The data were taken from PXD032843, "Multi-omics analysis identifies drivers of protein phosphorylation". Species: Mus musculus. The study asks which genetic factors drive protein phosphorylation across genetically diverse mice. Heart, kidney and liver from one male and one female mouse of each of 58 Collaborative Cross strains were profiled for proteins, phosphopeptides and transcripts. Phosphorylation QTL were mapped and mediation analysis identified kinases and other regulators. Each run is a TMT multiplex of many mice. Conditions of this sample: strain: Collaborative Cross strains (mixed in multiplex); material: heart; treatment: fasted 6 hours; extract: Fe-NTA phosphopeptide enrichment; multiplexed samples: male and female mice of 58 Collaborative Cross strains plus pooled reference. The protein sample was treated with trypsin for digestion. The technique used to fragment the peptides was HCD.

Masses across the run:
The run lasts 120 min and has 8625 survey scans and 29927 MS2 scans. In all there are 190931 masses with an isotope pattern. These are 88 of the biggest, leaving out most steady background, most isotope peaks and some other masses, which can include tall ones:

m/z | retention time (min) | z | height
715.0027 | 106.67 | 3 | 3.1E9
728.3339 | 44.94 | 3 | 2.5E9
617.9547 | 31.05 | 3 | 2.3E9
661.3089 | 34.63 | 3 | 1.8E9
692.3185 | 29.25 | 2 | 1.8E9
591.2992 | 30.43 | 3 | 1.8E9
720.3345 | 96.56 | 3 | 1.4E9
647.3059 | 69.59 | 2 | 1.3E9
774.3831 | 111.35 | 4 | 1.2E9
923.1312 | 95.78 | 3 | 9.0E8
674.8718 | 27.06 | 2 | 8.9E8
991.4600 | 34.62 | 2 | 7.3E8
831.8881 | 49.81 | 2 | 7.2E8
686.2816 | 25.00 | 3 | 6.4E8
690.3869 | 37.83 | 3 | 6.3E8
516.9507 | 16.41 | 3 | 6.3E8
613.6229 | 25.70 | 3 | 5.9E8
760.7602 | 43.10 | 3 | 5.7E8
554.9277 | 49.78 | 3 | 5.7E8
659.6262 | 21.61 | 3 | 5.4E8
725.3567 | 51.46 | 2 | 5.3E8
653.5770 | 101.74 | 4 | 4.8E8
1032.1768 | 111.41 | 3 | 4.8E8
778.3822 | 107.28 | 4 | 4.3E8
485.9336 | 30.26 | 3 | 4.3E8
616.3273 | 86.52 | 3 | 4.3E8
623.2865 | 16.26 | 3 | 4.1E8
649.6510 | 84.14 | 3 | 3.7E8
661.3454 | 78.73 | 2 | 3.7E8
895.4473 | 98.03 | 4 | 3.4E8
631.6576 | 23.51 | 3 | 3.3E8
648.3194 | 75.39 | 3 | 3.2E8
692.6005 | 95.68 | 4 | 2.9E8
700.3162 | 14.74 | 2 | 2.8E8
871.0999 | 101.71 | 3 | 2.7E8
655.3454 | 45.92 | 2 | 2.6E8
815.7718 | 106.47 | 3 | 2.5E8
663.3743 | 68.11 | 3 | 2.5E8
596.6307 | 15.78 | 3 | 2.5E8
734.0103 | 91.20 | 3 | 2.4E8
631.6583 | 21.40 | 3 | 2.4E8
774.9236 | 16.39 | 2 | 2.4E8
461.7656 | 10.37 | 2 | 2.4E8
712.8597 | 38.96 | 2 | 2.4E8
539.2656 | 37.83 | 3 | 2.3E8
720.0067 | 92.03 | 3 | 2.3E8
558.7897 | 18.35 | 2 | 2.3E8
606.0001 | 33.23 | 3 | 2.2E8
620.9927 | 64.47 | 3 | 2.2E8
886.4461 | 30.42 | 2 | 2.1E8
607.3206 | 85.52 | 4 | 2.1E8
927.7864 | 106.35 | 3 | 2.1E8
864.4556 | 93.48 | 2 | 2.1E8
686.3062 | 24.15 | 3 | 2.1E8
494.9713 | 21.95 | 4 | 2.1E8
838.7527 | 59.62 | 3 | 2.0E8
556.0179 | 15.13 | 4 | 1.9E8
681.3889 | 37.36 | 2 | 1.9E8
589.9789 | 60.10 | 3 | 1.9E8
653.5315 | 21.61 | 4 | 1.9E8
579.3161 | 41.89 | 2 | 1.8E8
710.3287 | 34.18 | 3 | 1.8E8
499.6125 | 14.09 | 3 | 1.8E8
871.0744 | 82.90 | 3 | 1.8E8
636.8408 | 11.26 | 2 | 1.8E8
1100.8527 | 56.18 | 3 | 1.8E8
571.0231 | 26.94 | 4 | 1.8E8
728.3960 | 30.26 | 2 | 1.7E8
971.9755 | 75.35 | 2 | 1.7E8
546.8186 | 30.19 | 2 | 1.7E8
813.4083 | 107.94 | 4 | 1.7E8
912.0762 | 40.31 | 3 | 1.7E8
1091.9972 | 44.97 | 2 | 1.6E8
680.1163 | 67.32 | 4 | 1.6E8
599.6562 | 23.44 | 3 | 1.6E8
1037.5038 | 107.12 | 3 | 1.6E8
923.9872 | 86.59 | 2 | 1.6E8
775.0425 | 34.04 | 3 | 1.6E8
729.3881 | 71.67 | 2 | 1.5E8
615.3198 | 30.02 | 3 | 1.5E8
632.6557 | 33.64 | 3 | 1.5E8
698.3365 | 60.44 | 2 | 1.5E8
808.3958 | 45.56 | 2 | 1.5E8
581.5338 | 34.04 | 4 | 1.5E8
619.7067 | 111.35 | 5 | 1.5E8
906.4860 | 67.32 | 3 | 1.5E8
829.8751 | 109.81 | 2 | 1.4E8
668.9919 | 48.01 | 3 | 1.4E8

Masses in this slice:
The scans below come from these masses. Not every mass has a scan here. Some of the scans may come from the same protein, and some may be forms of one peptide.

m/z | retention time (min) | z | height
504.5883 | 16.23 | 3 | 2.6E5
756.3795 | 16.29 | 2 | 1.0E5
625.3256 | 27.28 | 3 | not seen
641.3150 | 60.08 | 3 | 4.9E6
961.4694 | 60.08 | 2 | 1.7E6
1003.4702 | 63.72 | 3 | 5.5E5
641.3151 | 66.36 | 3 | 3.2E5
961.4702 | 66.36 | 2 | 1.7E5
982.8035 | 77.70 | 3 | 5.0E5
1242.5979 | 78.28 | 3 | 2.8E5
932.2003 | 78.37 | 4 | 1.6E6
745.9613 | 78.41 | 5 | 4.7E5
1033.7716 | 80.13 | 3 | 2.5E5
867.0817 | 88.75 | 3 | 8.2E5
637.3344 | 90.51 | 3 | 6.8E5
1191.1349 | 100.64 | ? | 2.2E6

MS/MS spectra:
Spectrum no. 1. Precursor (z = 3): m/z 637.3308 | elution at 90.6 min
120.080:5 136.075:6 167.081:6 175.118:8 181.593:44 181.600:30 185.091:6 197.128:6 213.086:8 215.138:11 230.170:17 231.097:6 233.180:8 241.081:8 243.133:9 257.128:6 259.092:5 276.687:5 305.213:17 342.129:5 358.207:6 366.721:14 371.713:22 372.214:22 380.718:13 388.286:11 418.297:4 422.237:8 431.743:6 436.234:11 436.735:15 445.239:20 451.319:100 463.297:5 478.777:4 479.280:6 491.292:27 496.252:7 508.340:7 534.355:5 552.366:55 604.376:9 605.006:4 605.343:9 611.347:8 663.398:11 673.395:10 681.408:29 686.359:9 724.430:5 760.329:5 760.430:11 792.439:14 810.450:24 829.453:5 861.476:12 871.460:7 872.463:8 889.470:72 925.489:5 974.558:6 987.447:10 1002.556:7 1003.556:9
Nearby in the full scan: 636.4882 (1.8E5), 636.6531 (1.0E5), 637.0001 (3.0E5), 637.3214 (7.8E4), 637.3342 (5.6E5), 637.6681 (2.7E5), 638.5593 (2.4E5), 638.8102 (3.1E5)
Ranked matches: no peptide assigned

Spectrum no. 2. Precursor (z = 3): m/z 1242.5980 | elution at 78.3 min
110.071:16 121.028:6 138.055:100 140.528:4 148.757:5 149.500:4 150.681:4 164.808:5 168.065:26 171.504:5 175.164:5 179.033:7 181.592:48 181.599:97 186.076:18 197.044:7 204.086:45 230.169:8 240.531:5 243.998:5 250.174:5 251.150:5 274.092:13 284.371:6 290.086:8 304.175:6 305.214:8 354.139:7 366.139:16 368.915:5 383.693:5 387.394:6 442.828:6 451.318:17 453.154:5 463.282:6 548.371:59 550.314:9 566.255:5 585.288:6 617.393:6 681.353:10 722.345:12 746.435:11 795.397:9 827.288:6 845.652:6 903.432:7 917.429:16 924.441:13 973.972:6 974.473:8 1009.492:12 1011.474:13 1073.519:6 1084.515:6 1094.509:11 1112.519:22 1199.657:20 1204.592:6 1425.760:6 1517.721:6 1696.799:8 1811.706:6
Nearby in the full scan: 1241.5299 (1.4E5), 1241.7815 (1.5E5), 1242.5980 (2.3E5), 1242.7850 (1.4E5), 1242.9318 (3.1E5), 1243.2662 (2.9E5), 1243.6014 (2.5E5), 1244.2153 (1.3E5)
Ranked matches: {"(+304.21)-SASMNESTPTGITDHIAQGPEPNLEES(+79.97)PK(+304.21)": "very strong, 99%"}
Source protein: OCIA domain-containing protein 1 (Ociad1, Q9CRD0)
What each peak is: y2 = 548.37; b8 = 1112.52; y8-H3PO4 = 1199.66; y1 = 451.32; b15^2 = 917.43; imm. H = 110.07; b6 = 924.44; b7 = 1011.47; b17^2 = 1009.49; b8-H2O = 1094.51; y4-H3PO4 = 746.44; b4 = 681.35; b5 = 795.40; b3 = 550.31; b14 = 1696.80; whole tag = 305.21; b16^2 M+1 = 974.47; internal-TDH = 354.14; b2 = 463.28; internal-PTGITD = 585.29; y10-H3PO4 = 1425.76; b16^2 = 973.97; b18^2 = 1073.52; y3-H3PO4 = 617.39

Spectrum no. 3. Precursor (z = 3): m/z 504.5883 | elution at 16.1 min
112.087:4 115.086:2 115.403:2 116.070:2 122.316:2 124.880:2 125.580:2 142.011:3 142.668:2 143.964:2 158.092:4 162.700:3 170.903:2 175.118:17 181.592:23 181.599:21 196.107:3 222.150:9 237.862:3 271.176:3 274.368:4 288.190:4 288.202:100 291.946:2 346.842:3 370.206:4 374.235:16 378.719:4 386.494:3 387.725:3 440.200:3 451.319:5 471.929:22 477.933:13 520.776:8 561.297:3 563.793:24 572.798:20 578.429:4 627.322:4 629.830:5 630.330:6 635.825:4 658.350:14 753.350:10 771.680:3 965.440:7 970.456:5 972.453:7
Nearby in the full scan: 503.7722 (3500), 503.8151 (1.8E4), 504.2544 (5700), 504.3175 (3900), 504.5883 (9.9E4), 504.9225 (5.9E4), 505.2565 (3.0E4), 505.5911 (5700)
Ranked matches: {"(+304.21)-S(+79.97)PERPTGDLR": "strong, 90%"}
Source protein: Zinc finger CCCH domain-containing protein 13 (Zc3h13, E9Q784)
What each peak is: y2 = 288.20; b8-H3PO4^2 = 563.79; prec-H3PO4^3 = 471.93; y1 = 175.12; y6 = 658.35; y9^2 = 520.78; y1-NH3 = 158.09; b4-H3PO4^2 = 378.72; imm. R-NH3 = 112.09; y2-NH3 = 271.18; y5 = 561.30

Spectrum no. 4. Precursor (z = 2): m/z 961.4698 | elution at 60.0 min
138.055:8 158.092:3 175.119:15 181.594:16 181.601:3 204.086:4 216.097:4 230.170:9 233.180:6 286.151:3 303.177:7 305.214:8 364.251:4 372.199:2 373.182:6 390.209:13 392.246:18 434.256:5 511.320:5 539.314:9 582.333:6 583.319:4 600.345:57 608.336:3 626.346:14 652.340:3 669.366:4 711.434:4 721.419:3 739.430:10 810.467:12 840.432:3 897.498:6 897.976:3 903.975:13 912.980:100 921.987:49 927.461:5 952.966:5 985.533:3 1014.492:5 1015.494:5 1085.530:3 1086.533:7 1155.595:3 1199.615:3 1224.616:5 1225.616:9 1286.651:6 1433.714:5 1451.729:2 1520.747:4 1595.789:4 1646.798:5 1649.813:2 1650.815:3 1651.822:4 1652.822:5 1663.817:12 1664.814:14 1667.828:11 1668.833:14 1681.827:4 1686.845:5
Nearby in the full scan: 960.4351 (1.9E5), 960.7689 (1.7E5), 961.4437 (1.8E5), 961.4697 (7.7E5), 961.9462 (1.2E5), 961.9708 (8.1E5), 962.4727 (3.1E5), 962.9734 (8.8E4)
Ranked matches: {"(+304.21)-SFSLASSGNS(+79.97)PISQR": "very strong, 99%"}
Source protein: Oxysterol-binding protein-related protein 11 (Osbpl11, Q8CI95)
What each peak is: y5 = 600.35; b1 = 392.25; y1 = 175.12; b3 = 626.35; y3 = 390.21; b5 = 810.47; b4 = 739.43; b2 = 539.31; whole tag = 305.21; y2 = 303.18; b6 = 897.50; y3-NH3 = 373.18; y5-H2O = 582.33; b10-H3PO4 = 1224.62; y10-H3PO4 M+1 = 1015.49; y10-H3PO4 = 1014.49; y9-H3PO4 = 927.46; a2 = 511.32; y6-H3PO4 = 669.37; a4 = 711.43; y5-NH3 = 583.32; a1 = 364.25; y11-H3PO4 = 1085.53; b4-H2O = 721.42; b9 = 1155.60; y2-NH3 = 286.15; y8-H3PO4 = 840.43; b3-H2O = 608.34; y1-NH3 = 158.09; y3-H2O = 372.20

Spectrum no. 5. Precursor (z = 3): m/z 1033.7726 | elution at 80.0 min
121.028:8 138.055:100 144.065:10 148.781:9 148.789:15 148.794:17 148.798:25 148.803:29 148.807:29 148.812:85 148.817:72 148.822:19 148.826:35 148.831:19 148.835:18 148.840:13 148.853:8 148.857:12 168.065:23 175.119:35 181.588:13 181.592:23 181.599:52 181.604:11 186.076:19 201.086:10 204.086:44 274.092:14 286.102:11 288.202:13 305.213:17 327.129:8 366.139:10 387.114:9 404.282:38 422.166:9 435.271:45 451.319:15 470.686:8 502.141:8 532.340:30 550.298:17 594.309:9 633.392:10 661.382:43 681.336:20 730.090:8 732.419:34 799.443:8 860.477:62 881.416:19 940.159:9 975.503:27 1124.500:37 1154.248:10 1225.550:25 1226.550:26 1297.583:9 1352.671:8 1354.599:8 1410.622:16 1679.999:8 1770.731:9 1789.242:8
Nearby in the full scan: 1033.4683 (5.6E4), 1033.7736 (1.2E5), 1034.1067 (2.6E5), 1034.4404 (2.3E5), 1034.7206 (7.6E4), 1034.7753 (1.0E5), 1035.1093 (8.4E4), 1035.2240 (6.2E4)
Ranked matches: {"(+304.21)-VQEAQDS(+79.97)DSDTEGGATGGEAEMDFLR": "moderate, 65%", "(+304.21)-VQEAQDSDS(+79.97)DTEGGATGGEAEMDFLR": "very weak, 25%", "(+304.21)-VQEAQDSDSDT(+79.97)EGGATGGEAEMDFLR": "very weak, 5%"}
The doubt is over which residue is modified.
Source protein: NAD-dependent protein deacetylase sirtuin-2 (Sirt2, Q8VDQ8)
What each peak is (best match): b5 = 860.48; y3 = 435.27; b3 = 661.38; b1 = 404.28; y10 = 1124.50; y1 = 175.12; b4 = 732.42; b2 = 532.34; b6 = 975.50; y11 M+1 = 1226.55; y11 = 1225.55; y5 = 681.34; y7 = 881.42; y4 = 550.30; whole tag = 305.21; y14 = 1410.62; y2 = 288.20; a3 = 633.39

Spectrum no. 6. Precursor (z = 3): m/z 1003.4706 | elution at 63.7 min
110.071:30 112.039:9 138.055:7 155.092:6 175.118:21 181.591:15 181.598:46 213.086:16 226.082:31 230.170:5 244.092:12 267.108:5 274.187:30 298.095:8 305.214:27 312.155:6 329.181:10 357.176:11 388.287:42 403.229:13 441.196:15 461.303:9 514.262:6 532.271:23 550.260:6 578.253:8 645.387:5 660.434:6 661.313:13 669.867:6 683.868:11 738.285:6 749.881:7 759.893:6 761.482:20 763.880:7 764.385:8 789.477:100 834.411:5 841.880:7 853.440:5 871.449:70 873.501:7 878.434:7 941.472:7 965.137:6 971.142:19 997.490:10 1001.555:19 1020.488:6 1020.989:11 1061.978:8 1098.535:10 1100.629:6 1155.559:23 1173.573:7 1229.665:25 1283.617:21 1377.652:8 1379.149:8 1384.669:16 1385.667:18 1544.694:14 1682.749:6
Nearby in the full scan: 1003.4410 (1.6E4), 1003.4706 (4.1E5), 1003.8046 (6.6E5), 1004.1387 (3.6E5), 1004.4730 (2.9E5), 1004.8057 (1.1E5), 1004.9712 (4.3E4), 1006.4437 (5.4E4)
Ranked matches: {"(+42.01)-SNLK(+304.21)PDVEHC(+57.02)TGAGTGS(+79.97)PLEEEVR": "very strong, 98%"}
Source protein: RNA-binding protein with multiple splicing 2 (Rbpms2, Q8VC52)
What each peak is: b4 = 789.48; y7 = 871.45; b2-H2O = 226.08; imm. H = 110.07; y2 = 274.19; whole tag = 305.21; b8 = 1229.67; y4 = 532.27; y11-H3PO4 = 1155.56; y1 = 175.12; y13-H3PO4 = 1283.62; a4 = 761.48; b6 = 1001.56; y14-H3PO4 M+1 = 1385.67; y14-H3PO4 = 1384.67; internal-PD = 213.09; internal-PDVE = 441.20; y15-H3PO4 = 1544.69; y5 = 661.31; y3 = 403.23; b2 = 244.09; b17-H3PO4^2 M+1 = 1020.99; b3 = 357.18; b9^2 = 683.87; y10-H3PO4 = 1098.54; y9-H3PO4 = 997.49; a3 = 329.18; internal-HC(+57.02) = 298.10; internal-PDVEH = 578.25; b10^2 M+1 = 764.39; b10^2 = 763.88; b13^2 = 878.43; b17-H3PO4^2 = 1020.49; b7 = 1100.63; internal-PDV = 312.16; internal-NLK(+304.21) = 660.43; internal-PDVEHC(+57.02) = 738.29; y4-H2O = 514.26; y7-H2O = 853.44; internal-EH = 267.11; internal-K(+304.21)PD = 645.39

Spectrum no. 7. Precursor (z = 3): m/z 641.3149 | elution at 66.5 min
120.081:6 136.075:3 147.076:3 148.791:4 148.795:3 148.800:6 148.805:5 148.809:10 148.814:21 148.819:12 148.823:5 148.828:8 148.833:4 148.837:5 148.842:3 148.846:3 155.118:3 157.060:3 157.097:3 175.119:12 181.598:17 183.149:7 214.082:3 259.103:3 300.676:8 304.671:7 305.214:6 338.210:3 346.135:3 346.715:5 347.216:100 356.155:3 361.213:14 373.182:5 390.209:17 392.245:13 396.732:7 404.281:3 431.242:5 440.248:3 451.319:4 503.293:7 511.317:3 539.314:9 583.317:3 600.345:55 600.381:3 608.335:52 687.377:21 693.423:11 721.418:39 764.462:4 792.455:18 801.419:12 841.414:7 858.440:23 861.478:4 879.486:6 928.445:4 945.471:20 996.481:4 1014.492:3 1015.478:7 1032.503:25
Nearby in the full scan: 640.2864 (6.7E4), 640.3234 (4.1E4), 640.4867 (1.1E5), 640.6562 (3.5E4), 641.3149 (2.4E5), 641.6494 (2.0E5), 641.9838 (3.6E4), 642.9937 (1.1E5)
The same neutral mass as scan 4, at another charge, but 7 min later. A modification may sit on another residue here, which would move the fragments between the two sites. The peaks in common include scan 4's b1, b2, y1, y3 and y5.
Ranked matches: {"(+304.21)-SFS(+79.97)LASSGNSPISQR": "very strong, 99%"}
Source protein: Oxysterol-binding protein-related protein 11 (Osbpl11, Q8CI95)
What each peak is: y5 = 600.35; b3-H3PO4 = 608.34; b4-H3PO4 = 721.42; y10 = 1032.50; y8 = 858.44; y6 = 687.38; y9 = 945.47; b5-H3PO4 = 792.46; y3 = 390.21; b1 = 392.25; y7 = 801.42; y1 = 175.12; b2 = 539.31; y5^2 = 300.68; y4 = 503.29; y8-NH3 = 841.41; y10-NH3 = 1015.48; whole tag = 305.21; b6-H3PO4 = 879.49; imm. F = 120.08; y3-NH3 = 373.18; y9-NH3 = 928.45; internal-SGN = 259.10; a2 = 511.32; y10-H2O = 1014.49; internal-GNSP = 356.16; internal-SSGN = 346.14; y5-NH3 = 583.32

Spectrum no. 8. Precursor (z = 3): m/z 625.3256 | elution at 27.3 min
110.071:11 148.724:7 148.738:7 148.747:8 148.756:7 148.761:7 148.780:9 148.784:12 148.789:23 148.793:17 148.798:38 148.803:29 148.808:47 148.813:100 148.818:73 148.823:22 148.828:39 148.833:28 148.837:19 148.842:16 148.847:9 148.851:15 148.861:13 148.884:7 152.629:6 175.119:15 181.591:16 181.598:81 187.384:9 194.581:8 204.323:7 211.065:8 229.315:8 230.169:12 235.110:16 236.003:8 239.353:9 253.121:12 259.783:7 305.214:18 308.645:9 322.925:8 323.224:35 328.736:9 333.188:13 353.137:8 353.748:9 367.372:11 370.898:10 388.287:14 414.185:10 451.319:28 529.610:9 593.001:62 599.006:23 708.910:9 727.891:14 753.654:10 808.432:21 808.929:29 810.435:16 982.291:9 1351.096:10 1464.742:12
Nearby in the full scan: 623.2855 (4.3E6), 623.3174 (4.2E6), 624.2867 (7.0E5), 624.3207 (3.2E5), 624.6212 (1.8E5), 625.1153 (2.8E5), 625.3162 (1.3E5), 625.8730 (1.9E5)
Ranked matches: unknown

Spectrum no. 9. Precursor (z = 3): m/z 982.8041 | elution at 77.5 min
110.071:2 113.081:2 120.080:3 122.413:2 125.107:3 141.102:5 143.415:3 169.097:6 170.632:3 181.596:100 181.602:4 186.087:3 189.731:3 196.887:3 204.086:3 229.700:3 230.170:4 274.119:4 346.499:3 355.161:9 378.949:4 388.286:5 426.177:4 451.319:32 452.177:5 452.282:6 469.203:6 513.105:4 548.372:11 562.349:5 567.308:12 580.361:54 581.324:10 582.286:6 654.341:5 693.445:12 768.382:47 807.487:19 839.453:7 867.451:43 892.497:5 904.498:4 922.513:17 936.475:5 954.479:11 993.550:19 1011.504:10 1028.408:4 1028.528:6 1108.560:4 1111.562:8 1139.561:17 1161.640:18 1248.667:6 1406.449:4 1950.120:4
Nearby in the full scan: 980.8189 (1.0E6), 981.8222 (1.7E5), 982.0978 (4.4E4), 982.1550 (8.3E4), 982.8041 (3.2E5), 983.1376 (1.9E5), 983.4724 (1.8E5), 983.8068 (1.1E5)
Ranked matches: {"(+304.21)-FDSNVSGQSS(+79.97)FGTSPAADNIEK(+304.21)": "weak, 50%", "(+304.21)-FDSNVSGQS(+79.97)SFGTSPAADNIEK(+304.21)": "very weak, 25%", "(+304.21)-FDSNVSGQSSFGT(+79.97)SPAADNIEK(+304.21)": "very weak, 10%", "(+304.21)-FDSNVSGQSSFGTS(+79.97)PAADNIEK(+304.21)": "very weak, 10%"}
The doubt is over which residue is modified.
Source protein: OCIA domain-containing protein 1 (Ociad1, Q9CRD0)
What each peak is (best match): y2 = 580.36; b4 = 768.38; b5 = 867.45; y1 = 451.32; y6 = 993.55; y4 = 807.49; y8 = 1161.64; b8 = 1139.56; y5 = 922.51; b2 = 567.31; y3 = 693.45; b6 = 954.48; y8^2 = 581.32; b7 = 1011.50; internal-PAAD = 355.16; a8 = 1111.56; a5 = 839.45; internal-PA = 169.10; internal-PAADNI = 582.29; internal-PAADN = 469.20; b1 = 452.28; y9 = 1248.67; internal-PA-CO = 141.10; b3 = 654.34; y2-H2O = 562.35; b6-H2O = 936.48; y5-H2O = 904.50; imm. F = 120.08; internal-GQ = 186.09

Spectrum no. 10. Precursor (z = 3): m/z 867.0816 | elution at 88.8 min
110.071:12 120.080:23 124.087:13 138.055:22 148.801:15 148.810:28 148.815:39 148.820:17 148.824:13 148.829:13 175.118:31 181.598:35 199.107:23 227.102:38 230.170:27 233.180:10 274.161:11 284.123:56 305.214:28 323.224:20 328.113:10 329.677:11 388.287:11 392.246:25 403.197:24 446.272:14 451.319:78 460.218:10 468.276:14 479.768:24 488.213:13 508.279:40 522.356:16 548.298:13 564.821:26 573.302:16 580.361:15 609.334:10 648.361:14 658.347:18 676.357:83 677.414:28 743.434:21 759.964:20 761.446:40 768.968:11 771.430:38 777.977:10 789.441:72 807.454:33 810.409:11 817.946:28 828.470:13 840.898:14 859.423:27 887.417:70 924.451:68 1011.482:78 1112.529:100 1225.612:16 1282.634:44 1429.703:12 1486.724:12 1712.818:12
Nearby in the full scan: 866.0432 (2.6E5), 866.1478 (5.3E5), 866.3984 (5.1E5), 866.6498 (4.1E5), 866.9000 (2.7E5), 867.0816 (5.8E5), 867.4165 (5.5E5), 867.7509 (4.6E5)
Ranked matches: {"(+304.21)-SSS(+79.97)QIPEGFGLTSGGSNYSLAR": "moderate, 70%", "(+304.21)-SS(+79.97)SQIPEGFGLTSGGSNYSLAR": "very weak, 25%"}
The doubt is over which residue is modified.
Source protein: WD repeat-containing protein 7 (Wdr7, Q920I9)
What each peak is (best match): y11 = 1112.53; b4-H3PO4 = 676.36; y10 = 1011.48; b5-H3PO4 = 789.44; b5 = 887.42; y9 = 924.45; internal-PEG = 284.12; y13 = 1282.63; internal-PE = 227.10; y1 = 175.12; whole tag = 305.21; a5 = 859.42; b1 = 392.25; internal-PE-CO = 199.11; imm. F = 120.08; y12 = 1225.61; y4 = 446.27; internal-PEGFG = 488.21; b3-H3PO4 = 548.30; y14 = 1429.70; y15 = 1486.72; y17 = 1712.82; y7 = 810.41; y5 = 609.33

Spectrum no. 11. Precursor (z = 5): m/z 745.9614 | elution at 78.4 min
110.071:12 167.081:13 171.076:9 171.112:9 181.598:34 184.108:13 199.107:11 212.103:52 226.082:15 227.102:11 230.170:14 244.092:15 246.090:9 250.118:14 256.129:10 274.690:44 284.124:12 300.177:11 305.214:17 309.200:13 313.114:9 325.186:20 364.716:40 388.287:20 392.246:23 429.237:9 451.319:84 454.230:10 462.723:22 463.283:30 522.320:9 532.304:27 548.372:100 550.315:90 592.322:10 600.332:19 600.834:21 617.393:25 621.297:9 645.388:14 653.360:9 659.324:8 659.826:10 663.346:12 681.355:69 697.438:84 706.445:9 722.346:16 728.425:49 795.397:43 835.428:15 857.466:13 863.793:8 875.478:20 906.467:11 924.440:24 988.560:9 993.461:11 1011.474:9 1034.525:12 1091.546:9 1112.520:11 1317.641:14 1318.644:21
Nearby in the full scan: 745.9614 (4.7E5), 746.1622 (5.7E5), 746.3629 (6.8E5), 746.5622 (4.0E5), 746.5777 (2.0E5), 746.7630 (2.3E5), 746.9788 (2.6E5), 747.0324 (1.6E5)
The same neutral mass as scan 2, at another charge and at about the same time. Recurring here: scan 2's b3, b4, b5, b6, b7, b8, y1 and y2.
Ranked matches: {"(+304.21)-SASMNESTPTGITDHIAQGPEPNLEES(+79.97)PK(+304.21)": "very strong, 99%"}
Source protein: OCIA domain-containing protein 1 (Ociad1, Q9CRD0)
What each peak is: y2 = 548.37; b3 = 550.32; y1 = 451.32; b4 = 681.36; internal-PN = 212.10; y2^2 = 274.69; b5 = 795.40; b2 = 463.28; b3-H2O = 532.30; y3-H3PO4 = 617.39; b6 = 924.44; b1 = 392.25; y8-H3PO4^2 M+1 = 600.83; internal-PNL = 325.19; y5-H3PO4 = 875.48; y8-H3PO4^2 = 600.33; whole tag = 305.21; internal-NE-H2O = 226.08; internal-NE = 244.09; y3-H3PO4^2 = 309.20; internal-PN-CO = 184.11; imm. H = 110.07; b4-H2O = 663.35; internal-GPE = 284.12; b7-H2O = 993.46; internal-PE = 227.10; internal-TP = 199.11; b8 = 1112.52; internal-PTG = 256.13; internal-EPNL = 454.23; internal-GI = 171.11; a4 = 653.36; b7 = 1011.47; a3 = 522.32; internal-MN = 246.09; y6-H3PO4 = 988.56

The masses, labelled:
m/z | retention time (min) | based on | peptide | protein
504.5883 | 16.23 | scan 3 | (+304.21)-S(+79.97)PERPTGDLR | Zc3h13
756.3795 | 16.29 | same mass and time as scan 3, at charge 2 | (+304.21)-S(+79.97)PERPTGDLR | Zc3h13
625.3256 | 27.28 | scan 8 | unlabelled | -
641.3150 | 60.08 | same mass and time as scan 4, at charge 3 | (+304.21)-SFSLASSGNS(+79.97)PISQR | Osbpl11
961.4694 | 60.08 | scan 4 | (+304.21)-SFSLASSGNS(+79.97)PISQR | Osbpl11
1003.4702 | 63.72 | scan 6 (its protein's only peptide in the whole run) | (+42.01)-SNLK(+304.21)PDVEHC(+57.02)TGAGTGS(+79.97)PLEEEVR | Rbpms2 (rests on one peptide)
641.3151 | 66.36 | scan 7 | (+304.21)-SFS(+79.97)LASSGNSPISQR | Osbpl11
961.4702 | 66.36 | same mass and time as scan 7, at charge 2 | (+304.21)-SFS(+79.97)LASSGNSPISQR | Osbpl11
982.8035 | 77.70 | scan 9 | (+304.21)-FDSNVSGQSS(+79.97)FGTSPAADNIEK(+304.21) (site uncertain) | Ociad1
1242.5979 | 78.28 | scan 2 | (+304.21)-SASMNESTPTGITDHIAQGPEPNLEES(+79.97)PK(+304.21) | Ociad1
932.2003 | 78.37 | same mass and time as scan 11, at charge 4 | (+304.21)-SASMNESTPTGITDHIAQGPEPNLEES(+79.97)PK(+304.21) | Ociad1
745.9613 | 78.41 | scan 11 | (+304.21)-SASMNESTPTGITDHIAQGPEPNLEES(+79.97)PK(+304.21) | Ociad1
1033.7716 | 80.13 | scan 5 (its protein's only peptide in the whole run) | (+304.21)-VQEAQDS(+79.97)DSDTEGGATGGEAEMDFLR (site uncertain) | Sirt2 (rests on one peptide)
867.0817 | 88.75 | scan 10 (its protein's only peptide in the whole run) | (+304.21)-SSS(+79.97)QIPEGFGLTSGGSNYSLAR (site uncertain) | Wdr7 (rests on one peptide)
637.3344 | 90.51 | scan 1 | unlabelled | -
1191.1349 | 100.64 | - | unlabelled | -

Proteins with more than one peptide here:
- Scans 2, 9 and 11: 2 peptides of OCIA domain-containing protein 1 (Ociad1, Q9CRD0). These scans cover residues 134-155 and 167-195 of its 247 residues.